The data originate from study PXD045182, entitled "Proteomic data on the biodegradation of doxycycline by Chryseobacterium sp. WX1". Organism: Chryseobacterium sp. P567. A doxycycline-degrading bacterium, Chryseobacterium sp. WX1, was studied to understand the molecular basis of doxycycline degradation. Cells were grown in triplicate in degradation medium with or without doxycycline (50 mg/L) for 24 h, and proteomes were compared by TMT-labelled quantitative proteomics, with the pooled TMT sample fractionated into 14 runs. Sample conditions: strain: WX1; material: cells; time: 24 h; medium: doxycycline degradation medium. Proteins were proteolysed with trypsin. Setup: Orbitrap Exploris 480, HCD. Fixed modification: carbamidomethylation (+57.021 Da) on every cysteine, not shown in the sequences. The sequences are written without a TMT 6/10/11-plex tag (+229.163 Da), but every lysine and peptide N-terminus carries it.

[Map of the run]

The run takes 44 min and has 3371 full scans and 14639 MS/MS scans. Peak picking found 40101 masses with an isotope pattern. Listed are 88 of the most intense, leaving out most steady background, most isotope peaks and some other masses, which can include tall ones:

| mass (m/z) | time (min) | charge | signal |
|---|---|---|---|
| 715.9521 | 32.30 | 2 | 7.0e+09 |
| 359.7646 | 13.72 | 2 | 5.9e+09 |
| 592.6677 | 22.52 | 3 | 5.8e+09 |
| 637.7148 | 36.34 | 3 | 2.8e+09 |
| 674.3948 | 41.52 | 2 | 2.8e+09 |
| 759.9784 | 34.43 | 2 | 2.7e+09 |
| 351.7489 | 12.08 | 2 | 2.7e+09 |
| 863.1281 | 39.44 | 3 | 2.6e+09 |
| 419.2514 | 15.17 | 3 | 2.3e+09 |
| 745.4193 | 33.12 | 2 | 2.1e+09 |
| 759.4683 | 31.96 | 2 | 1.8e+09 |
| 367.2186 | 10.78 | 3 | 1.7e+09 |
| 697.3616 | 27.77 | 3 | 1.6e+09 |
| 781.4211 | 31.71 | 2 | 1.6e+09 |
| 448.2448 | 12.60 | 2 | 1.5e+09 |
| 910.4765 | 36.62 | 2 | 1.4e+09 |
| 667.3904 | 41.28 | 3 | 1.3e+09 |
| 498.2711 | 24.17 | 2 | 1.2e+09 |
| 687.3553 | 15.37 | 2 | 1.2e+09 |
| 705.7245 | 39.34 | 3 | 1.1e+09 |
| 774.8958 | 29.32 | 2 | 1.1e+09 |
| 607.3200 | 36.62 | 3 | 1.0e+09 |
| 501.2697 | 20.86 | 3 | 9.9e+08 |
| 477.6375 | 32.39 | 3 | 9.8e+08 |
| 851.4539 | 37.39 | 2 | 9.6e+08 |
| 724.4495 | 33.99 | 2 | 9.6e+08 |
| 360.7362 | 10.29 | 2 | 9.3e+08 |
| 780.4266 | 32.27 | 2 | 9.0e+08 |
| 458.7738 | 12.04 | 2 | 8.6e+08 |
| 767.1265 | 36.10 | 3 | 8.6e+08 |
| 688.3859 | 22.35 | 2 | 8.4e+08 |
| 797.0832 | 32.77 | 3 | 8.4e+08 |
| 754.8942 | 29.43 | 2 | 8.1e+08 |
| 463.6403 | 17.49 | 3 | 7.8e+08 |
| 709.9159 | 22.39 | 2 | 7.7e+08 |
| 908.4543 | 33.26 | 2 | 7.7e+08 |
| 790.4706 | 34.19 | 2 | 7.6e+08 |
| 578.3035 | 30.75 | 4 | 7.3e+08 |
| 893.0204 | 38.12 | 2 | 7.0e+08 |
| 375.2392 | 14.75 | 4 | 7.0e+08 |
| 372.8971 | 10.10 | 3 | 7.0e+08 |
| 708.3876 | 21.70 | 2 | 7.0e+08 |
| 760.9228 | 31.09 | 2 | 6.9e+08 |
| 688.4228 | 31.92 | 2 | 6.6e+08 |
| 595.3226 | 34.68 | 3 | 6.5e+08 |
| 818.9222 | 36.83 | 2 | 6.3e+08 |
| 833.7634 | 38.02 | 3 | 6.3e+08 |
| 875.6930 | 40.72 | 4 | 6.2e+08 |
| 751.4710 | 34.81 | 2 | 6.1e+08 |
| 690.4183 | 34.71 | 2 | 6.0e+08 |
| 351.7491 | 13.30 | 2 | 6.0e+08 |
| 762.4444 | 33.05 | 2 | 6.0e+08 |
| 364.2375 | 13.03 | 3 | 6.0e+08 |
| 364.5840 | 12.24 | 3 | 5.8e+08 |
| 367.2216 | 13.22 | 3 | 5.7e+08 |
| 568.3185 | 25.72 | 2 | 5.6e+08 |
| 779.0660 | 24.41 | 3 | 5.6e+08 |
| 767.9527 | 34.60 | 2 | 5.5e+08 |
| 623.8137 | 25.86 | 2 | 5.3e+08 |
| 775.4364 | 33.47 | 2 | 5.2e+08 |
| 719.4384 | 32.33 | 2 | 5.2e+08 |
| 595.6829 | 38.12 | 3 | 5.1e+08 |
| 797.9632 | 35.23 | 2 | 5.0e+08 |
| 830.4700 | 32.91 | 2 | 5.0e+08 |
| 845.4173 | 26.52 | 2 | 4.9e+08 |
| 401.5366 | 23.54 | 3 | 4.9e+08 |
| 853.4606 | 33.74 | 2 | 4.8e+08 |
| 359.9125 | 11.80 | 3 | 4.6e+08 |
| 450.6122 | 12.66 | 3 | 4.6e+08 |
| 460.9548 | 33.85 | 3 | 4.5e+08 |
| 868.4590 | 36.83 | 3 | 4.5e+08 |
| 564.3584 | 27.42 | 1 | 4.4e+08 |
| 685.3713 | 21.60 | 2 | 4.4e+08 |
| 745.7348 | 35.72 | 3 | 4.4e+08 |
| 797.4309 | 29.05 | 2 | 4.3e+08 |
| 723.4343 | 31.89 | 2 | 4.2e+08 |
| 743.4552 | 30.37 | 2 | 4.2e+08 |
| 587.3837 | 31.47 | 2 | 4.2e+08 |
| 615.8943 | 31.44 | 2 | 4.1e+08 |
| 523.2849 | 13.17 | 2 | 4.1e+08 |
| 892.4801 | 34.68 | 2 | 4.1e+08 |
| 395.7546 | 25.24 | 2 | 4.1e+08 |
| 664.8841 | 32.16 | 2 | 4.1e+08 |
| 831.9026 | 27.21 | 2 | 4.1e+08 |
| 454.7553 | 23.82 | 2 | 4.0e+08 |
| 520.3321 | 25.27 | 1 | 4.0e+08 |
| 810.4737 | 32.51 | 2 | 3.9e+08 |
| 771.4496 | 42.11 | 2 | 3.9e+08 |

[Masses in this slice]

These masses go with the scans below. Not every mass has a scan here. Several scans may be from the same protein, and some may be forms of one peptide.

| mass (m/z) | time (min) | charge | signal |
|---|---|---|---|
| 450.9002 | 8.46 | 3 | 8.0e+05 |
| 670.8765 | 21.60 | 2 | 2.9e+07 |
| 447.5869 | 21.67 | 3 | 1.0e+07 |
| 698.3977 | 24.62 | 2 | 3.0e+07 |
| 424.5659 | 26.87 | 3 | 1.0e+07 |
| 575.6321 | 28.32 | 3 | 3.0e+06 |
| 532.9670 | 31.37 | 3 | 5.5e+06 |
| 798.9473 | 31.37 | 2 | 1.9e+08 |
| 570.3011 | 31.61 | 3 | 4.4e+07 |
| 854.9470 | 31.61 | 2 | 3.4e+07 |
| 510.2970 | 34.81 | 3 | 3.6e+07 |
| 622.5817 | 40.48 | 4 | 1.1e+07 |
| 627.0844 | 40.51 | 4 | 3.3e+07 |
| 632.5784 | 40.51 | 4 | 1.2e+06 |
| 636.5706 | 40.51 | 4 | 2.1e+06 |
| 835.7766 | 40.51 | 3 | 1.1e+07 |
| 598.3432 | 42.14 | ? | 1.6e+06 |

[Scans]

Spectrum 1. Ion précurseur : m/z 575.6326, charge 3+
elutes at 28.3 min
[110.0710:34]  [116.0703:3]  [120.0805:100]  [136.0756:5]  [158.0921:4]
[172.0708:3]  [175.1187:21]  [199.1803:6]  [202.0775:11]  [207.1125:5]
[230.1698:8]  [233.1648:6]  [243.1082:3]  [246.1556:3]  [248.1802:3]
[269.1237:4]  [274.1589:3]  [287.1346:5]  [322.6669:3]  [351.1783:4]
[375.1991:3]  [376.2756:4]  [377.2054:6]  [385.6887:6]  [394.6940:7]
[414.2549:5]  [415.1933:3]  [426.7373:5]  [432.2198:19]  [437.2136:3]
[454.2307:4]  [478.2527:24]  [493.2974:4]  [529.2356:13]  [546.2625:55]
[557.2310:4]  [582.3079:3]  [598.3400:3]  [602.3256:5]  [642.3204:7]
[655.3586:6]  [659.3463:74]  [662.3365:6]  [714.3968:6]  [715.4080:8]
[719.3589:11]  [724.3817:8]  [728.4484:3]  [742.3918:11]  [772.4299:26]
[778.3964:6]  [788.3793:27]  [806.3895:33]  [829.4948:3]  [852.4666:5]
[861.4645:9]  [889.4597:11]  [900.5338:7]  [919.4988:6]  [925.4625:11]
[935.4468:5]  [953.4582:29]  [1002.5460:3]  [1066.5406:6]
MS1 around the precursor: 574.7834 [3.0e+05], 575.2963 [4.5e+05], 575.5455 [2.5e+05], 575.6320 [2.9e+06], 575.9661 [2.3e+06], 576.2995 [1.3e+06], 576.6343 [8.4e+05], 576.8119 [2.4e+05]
Fragment annotation:
y1 175.1187
y3 375.1991
y4 432.2198
y5 546.2625
y6 659.3463
y7 772.4299
y8 919.4988
b1 377.2054
b2 478.2527
b4 662.3365
b5 719.3589
b6 806.3895
b7 953.4582
b8 1066.5406
y1-NH3 158.0921
y2-NH3 287.1346
y4-NH3 415.1933
y5-NH3 529.2356
y6-NH3 642.3204
b2-CH4SO 414.2549
b4-CH4SO 598.3400
b5-CH4SO 655.3586
b6-CH4SO 742.3918
b6-H2O 788.3793
b7-CH4SO 889.4597
b7-H2O 935.4468
b8-CH4SO 1002.5460
a6 778.3964
a7 925.4625
int NG 172.0708
int NGA 243.1082
F immonium 120.0805
cleaved tag 230.1698
Possible peptides:
1. M[Oxidation]TPSGSFIINGAER | confident
Protein: DNA-directed RNA polymerase subunit beta (rpoB, A0A411DI75, Chryseobacterium indologenes)

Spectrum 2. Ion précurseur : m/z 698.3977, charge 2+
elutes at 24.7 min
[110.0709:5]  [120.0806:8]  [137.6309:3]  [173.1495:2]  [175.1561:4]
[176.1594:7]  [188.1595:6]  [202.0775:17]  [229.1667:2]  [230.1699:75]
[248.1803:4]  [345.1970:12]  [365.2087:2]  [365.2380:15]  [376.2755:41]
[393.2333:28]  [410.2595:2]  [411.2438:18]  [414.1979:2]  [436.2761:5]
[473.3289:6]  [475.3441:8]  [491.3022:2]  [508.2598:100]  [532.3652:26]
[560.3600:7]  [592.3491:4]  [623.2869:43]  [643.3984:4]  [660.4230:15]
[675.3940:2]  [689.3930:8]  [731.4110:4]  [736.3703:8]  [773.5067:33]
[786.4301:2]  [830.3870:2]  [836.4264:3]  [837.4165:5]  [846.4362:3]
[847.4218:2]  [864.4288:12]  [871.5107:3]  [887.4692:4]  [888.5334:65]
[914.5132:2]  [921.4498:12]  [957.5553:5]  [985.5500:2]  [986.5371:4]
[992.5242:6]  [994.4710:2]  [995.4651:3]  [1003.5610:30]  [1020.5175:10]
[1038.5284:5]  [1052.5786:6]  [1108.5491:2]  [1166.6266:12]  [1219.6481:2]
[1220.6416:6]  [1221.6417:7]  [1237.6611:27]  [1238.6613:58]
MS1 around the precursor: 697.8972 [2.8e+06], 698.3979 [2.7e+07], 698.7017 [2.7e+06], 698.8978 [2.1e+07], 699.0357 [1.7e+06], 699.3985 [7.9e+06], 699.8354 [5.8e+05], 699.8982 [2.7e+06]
Fragment annotation:
y1 376.2755
y2 475.3441
y3 532.3652
y4 660.4230
y5 773.5067
y6 888.5334
y7 1003.5610
b1 393.2333
b2 508.2598
b3 623.2869
b4 736.3703
b5 864.4288
b6 921.4498
b7 1020.5175
y4-NH3 643.3984
y6-NH3 871.5107
y7-H2O 985.5500
y7-NH3 986.5371
a1 365.2380
a7 992.5242
p-H2O++ 689.3930
int DIQG 414.1979
cleaved tag 230.1699
Possible peptides:
1. YN[Deamidated]DIQGVK | confident
Protein: DNA-directed RNA polymerase subunit beta (rpoB, A0A411DI75, Chryseobacterium indologenes)

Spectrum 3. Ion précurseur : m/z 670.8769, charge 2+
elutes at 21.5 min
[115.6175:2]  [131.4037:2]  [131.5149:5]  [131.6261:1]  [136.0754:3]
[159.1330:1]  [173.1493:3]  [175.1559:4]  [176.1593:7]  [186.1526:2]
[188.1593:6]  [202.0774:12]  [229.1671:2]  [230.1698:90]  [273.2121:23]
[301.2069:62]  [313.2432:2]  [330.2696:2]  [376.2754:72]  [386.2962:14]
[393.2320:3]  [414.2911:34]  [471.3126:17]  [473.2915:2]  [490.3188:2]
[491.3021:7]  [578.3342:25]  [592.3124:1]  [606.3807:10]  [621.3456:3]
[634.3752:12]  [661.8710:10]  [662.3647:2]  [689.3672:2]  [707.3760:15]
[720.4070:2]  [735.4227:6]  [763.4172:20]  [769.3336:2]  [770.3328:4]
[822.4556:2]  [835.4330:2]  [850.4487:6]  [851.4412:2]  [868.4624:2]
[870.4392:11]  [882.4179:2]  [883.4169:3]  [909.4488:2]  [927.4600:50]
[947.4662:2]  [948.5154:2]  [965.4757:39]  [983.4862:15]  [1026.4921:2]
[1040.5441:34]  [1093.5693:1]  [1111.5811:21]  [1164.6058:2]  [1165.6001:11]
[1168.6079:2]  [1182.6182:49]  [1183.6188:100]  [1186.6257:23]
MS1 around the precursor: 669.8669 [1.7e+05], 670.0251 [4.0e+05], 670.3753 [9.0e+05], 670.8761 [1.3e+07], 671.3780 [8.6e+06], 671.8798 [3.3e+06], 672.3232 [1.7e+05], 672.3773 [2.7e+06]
Fragment annotation:
y1 376.2754
y2 491.3021
y3 578.3342
y4 707.3760
y5 870.4392
y6 927.4600
y7 1040.5441
b1 301.2069
b2 414.2911
b3 471.3126
b4 634.3752
b5 763.4172
b6 850.4487
b7 965.4757
y2-H2O 473.2915
y4-H2O 689.3672
y6-H2O 909.4488
b7-H2O 947.4662
a1 273.2121
a2 386.2962
a4 606.3807
a5 735.4227
a6 822.4556
p-H2O++ 661.8710
p-NH3++ 662.3647
Y immonium 136.0754
cleaved tag 230.1698
Possible peptides:
1. AIGYESDK | confident
Protein: DNA-directed RNA polymerase subunit beta (rpoB, A0A411DI75, Chryseobacterium indologenes)

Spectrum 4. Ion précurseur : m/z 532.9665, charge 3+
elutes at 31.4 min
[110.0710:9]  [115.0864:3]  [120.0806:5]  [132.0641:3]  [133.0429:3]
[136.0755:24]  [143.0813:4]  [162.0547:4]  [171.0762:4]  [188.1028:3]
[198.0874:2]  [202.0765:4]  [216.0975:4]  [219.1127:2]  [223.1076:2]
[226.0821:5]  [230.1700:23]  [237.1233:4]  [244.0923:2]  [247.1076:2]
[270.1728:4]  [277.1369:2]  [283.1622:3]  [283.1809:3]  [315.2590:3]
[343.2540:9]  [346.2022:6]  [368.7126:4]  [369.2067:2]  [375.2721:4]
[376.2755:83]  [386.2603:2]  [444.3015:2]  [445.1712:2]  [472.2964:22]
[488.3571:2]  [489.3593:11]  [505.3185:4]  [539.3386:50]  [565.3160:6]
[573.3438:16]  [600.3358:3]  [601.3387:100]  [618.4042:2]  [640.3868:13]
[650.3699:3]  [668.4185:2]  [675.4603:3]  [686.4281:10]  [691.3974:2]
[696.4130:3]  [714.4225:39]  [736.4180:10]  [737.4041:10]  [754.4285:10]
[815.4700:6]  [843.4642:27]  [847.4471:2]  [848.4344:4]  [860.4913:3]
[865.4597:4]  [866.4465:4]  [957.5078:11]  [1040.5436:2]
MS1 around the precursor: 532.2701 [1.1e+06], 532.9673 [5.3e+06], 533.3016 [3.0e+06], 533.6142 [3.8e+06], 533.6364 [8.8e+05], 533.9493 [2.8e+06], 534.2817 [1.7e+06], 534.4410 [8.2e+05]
Fragment annotation:
y1 376.2755
y2 539.3386
y2++ 270.1728
y3 640.3868
y4 754.4285
b1 343.2540
b2 472.2964
b3 601.3387
b4 714.4225
b5 843.4642
b6 957.5078
y4-H2O 736.4180
y4-NH3 737.4041
y4-H2O++ 368.7126
y4-NH3++ 369.2067
y5-H2O 865.4597
y5-NH3 866.4465
b4-H2O 696.4130
b7-H2O 1040.5436
a1 315.2590
a2 444.3015
a3 573.3438
a4 686.4281
a5 815.4700
int NT-CO 188.1028
int NT-H2O 198.0874
int NT 216.0975
int EN-H2O 226.0821
int EN 244.0923
Y immonium 136.0755
cleaved tag 230.1700
Possible peptides:
1. LEEIENTYK | confident
Protein: DNA-directed RNA polymerase subunit beta (rpoB, A0A411DI75, Chryseobacterium indologenes)

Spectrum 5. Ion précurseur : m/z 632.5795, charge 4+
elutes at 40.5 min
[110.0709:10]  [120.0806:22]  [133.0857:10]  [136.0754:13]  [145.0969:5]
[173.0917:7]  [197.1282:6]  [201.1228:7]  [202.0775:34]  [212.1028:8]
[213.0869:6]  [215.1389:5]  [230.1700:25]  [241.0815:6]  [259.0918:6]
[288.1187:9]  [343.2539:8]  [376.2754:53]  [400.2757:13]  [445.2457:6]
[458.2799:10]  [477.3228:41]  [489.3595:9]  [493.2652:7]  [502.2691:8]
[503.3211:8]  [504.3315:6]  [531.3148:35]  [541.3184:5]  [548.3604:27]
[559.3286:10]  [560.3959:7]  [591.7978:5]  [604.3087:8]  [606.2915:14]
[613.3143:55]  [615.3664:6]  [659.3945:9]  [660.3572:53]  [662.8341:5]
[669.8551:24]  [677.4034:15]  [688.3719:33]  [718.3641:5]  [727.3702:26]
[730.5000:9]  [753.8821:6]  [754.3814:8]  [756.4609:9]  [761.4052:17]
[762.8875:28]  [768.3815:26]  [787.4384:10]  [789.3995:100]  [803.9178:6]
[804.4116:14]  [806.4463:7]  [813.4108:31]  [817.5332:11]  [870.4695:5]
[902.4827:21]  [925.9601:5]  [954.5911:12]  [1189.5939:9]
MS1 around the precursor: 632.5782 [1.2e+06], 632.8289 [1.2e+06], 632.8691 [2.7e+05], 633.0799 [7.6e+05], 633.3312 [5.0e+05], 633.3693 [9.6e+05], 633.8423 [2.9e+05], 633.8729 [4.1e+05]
Fragment annotation: none made
Possible peptides: not identified

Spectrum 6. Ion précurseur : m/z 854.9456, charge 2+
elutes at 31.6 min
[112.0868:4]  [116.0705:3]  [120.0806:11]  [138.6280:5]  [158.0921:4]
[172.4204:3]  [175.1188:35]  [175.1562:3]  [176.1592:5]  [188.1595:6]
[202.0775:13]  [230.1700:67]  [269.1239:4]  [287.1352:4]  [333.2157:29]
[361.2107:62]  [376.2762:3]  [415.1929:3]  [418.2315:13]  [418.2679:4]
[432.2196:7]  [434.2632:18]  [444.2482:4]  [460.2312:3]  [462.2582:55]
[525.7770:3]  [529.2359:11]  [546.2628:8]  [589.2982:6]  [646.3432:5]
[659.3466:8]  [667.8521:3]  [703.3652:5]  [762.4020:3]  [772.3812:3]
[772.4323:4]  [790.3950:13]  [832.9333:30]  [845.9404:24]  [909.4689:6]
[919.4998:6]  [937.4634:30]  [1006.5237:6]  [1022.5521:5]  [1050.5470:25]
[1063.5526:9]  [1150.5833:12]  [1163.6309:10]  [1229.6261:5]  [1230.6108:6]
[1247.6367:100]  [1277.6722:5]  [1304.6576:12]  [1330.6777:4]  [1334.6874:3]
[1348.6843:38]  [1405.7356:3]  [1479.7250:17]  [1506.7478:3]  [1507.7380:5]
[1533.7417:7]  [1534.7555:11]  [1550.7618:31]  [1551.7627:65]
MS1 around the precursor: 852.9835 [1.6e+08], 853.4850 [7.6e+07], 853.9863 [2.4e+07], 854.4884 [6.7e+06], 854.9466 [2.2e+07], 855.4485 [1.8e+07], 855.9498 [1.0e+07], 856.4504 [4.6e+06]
Compared with scan 1, the neutral mass is about 16.00 Da lighter. Recurring here: that scan's y1, y4, y5, y6, y7 and y8. Shifted by that mass: scan 1's b1 to 361.2107, b2 to 462.2582, b4 to 646.3432, b5 to 703.3652, b6 to 790.3950.
Fragment annotation:
y1 175.1188
y4 432.2196
y5 546.2628
y6 659.3466
y7 772.4323
y8 919.4998
y9 1006.5237
y10 1063.5526
y11 1150.5833
y12 1247.6367
y13 1348.6843
b1 361.2107
b2 462.2582
b4 646.3432
b5 703.3652
b6 790.3950
b7 937.4634
b8 1050.5470
b9 1163.6309
b10 1277.6722
b11 1334.6874
b12 1405.7356
y1-NH3 158.0921
y2-NH3 287.1352
y4-NH3 415.1929
y5-NH3 529.2359
y12-H2O 1229.6261
y12-NH3 1230.6108
y13-H2O 1330.6777
b2-H2O 444.2482
b6-H2O 772.3812
a1 333.2157
a2 434.2632
a6 762.4020
a7 909.4689
a8 1022.5521
p-H2O++ 845.9404
int PSGSFI 589.2982
R-NH3 immonium 112.0868
F immonium 120.0806
cleaved tag 230.1700
Possible peptides:
1. MTPSGSFIINGAER | confident
Protein: DNA-directed RNA polymerase subunit beta (rpoB, A0A411DI75, Chryseobacterium indologenes)

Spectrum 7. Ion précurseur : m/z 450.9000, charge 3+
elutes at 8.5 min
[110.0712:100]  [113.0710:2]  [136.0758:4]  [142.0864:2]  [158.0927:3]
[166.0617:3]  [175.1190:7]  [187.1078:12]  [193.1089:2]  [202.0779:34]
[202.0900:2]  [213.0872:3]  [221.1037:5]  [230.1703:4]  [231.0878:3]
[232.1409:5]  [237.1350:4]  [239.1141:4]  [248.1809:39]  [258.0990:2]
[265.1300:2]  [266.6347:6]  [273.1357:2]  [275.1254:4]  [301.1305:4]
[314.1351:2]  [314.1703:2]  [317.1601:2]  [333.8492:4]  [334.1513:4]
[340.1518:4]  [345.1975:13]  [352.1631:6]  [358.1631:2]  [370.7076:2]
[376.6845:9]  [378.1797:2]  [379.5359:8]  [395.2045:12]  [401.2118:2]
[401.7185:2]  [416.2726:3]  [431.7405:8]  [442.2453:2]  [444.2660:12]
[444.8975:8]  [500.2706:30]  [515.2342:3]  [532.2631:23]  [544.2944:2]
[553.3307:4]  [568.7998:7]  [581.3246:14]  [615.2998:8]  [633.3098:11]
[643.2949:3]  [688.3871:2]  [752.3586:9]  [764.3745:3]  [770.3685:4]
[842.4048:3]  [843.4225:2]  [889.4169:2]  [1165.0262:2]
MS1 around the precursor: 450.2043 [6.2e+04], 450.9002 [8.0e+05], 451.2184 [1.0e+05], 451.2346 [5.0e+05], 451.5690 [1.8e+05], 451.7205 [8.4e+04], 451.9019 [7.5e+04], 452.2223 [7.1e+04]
Fragment annotation:
y1 175.1190
y2 232.1409
y3 395.2045
y4 532.2631
y4++ 266.6347
y5 633.3098
y5++ 317.1601
y6 770.3685
b1 345.1975
b2 444.2660
b3 581.3246
y1-NH3 158.0927
y3-NH3 378.1797
y4-NH3 515.2342
y5-H2O 615.2998
y6-H2O 752.3586
y6-H2O++ 376.6845
y7-H2O 889.4169
b5-H2O++ 401.2118
a2 416.2726
a3 553.3307
p-H2O+++ 444.8975
int HT-H2O 221.1037
int VH 237.1350
int HT 239.1141
int HY-CO 273.1357
int HH 275.1254
int HY 301.1305
H immonium 110.0712
Y immonium 136.0758
cleaved tag 230.1703
Possible peptides:
1. DVHHTHYGR | confident
Protein: DNA-directed RNA polymerase subunit beta (rpoB, A0A411DI75, Chryseobacterium indologenes)

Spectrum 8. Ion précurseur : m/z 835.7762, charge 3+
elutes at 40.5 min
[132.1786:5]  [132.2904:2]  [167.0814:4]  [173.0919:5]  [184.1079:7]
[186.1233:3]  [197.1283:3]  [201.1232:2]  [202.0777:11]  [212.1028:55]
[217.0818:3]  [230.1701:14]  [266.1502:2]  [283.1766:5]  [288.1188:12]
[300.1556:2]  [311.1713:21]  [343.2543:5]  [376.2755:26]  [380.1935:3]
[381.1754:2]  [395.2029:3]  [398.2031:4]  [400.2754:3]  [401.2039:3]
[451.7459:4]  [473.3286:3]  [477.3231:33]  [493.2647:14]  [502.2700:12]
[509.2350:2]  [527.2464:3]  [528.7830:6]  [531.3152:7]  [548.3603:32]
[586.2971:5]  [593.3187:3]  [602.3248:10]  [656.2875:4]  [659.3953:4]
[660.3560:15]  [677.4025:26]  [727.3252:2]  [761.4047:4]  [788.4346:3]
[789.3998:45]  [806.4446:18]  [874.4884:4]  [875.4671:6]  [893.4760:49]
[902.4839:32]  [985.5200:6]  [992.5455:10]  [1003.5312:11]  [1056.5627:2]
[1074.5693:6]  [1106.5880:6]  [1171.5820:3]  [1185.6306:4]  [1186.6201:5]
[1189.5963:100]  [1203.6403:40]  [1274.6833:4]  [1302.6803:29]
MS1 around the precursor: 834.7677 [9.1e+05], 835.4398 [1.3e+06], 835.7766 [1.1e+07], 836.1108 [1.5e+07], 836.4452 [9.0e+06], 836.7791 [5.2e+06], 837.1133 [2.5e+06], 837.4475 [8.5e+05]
Fragment annotation:
y1 376.2755
y2 477.3231
y3 548.3603
y4 677.4025
y5 806.4446
y6 893.4760
y7 992.5455
y8 1106.5880
y9 1203.6403
y9++ 602.3248
b1 343.2543
b2 400.2754
b3 531.3152
b4 660.3560
b5 789.3998
b6 902.4839
b7 1003.5312
b8 1074.5693
b9 1189.5963
b10 1302.6803
y4-H2O 659.3953
y5-H2O 788.4346
y6-H2O 875.4671
y9-H2O 1185.6306
y9-NH3 1186.6201
y9-H2O++ 593.3187
b7-H2O 985.5200
b8-H2O 1056.5627
b9-H2O 1171.5820
a5 761.4047
a6 874.4884
a10 1274.6833
int TA 173.0919
int PN-CO 184.1079
int PN 212.1028
int SE 217.0818
int TAD 288.1188
int ADI 300.1556
int PNV 311.1713
int PNVS 398.2031
int LTAD 401.2039
int PNVSE 527.2464
int PNVSEE 656.2875
cleaved tag 230.1701
Possible peptides:
1. LGMEELTADIPNVSEEATK | confident
Protein: DNA-directed RNA polymerase subunit beta (rpoB, A0A411DI75, Chryseobacterium indologenes)

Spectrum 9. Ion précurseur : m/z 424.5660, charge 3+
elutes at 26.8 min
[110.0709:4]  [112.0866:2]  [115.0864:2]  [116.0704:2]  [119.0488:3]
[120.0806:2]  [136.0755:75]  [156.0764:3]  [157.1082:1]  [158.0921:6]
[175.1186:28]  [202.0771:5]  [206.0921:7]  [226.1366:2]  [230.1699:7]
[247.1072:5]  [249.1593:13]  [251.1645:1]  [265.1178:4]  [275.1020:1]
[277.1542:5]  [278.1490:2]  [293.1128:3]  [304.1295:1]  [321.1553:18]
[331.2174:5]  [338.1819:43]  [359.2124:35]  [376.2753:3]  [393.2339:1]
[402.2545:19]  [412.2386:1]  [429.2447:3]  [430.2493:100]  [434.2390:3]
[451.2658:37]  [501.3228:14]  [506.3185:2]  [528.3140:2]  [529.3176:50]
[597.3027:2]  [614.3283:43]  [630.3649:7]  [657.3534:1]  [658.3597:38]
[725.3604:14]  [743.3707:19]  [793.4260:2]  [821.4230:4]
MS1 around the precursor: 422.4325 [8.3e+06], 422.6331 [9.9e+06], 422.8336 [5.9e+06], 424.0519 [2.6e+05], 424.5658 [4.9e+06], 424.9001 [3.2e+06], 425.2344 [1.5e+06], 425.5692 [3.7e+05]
Fragment annotation:
y1 175.1186
y2 338.1819
y3 451.2658
y3++ 226.1366
y4 614.3283
y5 743.3707
b1 359.2124
b2 430.2493
b3 529.3176
b4 658.3597
b5 821.4230
y1-H2O 157.1082
y1-NH3 158.0921
y2-NH3 321.1553
y3-NH3 434.2390
y4-NH3 597.3027
y5-H2O 725.3604
b2-H2O 412.2386
a1 331.2174
a2 402.2545
a3 501.3228
a4 630.3649
a5 793.4260
int YI-CO 249.1593
int EY-CO 265.1178
int EY-H2O 275.1020
int YI 277.1542
int EY 293.1128
R-NH3 immonium 112.0866
Y immonium 136.0755
cleaved tag 230.1699
Possible peptides:
1. EAVEYIYR | confident
Protein: DNA-directed RNA polymerase subunit beta (rpoB, A0A411DI75, Chryseobacterium indologenes)

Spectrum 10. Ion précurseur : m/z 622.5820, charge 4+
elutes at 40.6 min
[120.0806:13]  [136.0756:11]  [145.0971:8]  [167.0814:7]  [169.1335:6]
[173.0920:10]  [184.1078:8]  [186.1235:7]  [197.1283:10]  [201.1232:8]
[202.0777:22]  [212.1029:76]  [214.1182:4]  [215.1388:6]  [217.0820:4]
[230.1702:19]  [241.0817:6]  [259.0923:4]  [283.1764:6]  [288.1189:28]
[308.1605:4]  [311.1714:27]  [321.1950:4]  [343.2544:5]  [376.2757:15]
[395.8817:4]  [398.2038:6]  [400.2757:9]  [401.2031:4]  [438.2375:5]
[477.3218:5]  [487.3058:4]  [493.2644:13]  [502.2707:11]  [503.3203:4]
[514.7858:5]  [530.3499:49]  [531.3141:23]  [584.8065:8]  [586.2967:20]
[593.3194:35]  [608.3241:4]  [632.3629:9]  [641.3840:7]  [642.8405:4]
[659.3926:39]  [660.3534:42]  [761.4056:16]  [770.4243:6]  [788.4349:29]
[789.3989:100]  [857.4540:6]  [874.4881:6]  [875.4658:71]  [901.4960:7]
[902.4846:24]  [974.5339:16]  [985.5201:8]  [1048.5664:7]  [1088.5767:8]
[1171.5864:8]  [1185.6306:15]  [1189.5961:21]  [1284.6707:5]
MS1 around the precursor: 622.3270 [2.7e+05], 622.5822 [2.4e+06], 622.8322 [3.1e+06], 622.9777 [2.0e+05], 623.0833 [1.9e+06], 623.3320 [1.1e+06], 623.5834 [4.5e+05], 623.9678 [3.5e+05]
Relative to scan 8, the neutral mass is about 18.01 Da lighter. Shared peaks include scan 8's b1, b2, b3, b4, b5, b6, b9 and y1. Shifted by that mass: that scan's y3 to 530.3499, y4 to 659.3926, y5 to 788.4349, y6 to 875.4658, y7 to 974.5339.
Fragment annotation:
y1 376.2757
y3 530.3499
y4 659.3926
y5 788.4349
y6 875.4658
y6++ 438.2375
y7 974.5339
y8 1088.5767
y9 1185.6306
y9++ 593.3194
b1 343.2544
b2 400.2757
b3 531.3141
b4 660.3534
b5 789.3989
b6 902.4846
b9 1189.5961
y4-H2O 641.3840
y4-H2O++ 321.1950
y5-H2O 770.4243
y6-H2O 857.4540
y9-NH3++ 584.8065
b7-H2O 985.5201
b9-H2O 1171.5864
b10-H2O 1284.6707
a3 503.3203
a4 632.3629
a5 761.4056
a6 874.4881
int TA-CO 145.0971
int TA 173.0920
int PN-CO 184.1078
int NV-CO 186.1235
int LT-H2O 197.1283
int PN 212.1029
int NV 214.1182
int LT 215.1388
int SE 217.0820
int EE-H2O 241.0817
int EE 259.0923
int TAD 288.1189
int PNV 311.1714
int PNVS 398.2038
int LTAD 401.2031
cleaved tag 230.1702
Possible peptides:
1. LGMEELTADIPNVSEEAT[Dehydrated]K | likely
Protein: DNA-directed RNA polymerase subunit beta (rpoB, A0A411DI75, Chryseobacterium indologenes), if the peptide is right

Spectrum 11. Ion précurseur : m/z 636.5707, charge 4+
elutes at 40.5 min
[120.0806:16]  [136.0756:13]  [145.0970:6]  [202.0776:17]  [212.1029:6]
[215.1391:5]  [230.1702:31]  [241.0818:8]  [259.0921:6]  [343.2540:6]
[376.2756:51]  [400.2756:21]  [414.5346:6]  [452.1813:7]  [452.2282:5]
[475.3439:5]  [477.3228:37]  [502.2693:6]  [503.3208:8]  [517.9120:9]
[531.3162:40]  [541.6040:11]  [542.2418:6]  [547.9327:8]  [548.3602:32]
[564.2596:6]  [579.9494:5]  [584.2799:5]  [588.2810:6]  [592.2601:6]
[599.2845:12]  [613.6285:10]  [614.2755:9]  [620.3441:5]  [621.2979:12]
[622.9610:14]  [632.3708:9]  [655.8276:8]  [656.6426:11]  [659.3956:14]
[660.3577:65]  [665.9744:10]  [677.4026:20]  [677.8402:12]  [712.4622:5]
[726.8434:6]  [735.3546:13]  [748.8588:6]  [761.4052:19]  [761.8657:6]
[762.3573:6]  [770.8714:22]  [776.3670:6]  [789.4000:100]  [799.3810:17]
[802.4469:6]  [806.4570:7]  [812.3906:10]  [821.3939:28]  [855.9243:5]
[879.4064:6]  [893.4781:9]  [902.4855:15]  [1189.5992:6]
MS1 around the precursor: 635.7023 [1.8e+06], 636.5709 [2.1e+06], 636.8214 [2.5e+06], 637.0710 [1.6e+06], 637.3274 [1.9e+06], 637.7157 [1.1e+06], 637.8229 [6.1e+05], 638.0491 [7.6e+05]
Fragment annotation: none made
Possible peptides: no peptide assigned

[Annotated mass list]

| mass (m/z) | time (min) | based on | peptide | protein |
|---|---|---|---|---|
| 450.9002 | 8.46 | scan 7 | DVHHTHYGR | rpoB |
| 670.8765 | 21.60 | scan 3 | AIGYESDK | rpoB |
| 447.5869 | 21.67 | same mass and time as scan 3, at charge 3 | AIGYESDK | rpoB |
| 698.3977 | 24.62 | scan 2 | YN[Deamidated]DIQGVK | rpoB |
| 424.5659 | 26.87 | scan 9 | EAVEYIYR | rpoB |
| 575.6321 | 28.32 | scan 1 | M[Oxidation]TPSGSFIINGAER | rpoB |
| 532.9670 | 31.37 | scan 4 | LEEIENTYK | rpoB |
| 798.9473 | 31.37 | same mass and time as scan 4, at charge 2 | LEEIENTYK | rpoB |
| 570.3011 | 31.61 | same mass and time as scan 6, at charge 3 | MTPSGSFIINGAER | rpoB |
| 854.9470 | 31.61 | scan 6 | MTPSGSFIINGAER | rpoB |
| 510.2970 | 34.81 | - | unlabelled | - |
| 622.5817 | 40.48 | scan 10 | LGMEELTADIPNVSEEAT[Dehydrated]K (uncertain) | rpoB, if the peptide is right |
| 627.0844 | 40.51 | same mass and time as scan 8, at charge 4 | LGMEELTADIPNVSEEATK | rpoB |
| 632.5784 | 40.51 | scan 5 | unlabelled | - |
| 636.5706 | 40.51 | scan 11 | unlabelled | - |
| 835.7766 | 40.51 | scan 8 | LGMEELTADIPNVSEEATK | rpoB |
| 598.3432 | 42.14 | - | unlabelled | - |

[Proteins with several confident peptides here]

- Scans 1, 2, 3, 4, 6, 7, 8 and 9: 7 peptides of DNA-directed RNA polymerase subunit beta (rpoB, A0A411DI75, Chryseobacterium indologenes). These scans cover residues 132-145, 211-218, 324-331, 512-520, 813-831, 919-927 and 1008-1015 of its 1273 residues. Scan 10 may belong here too.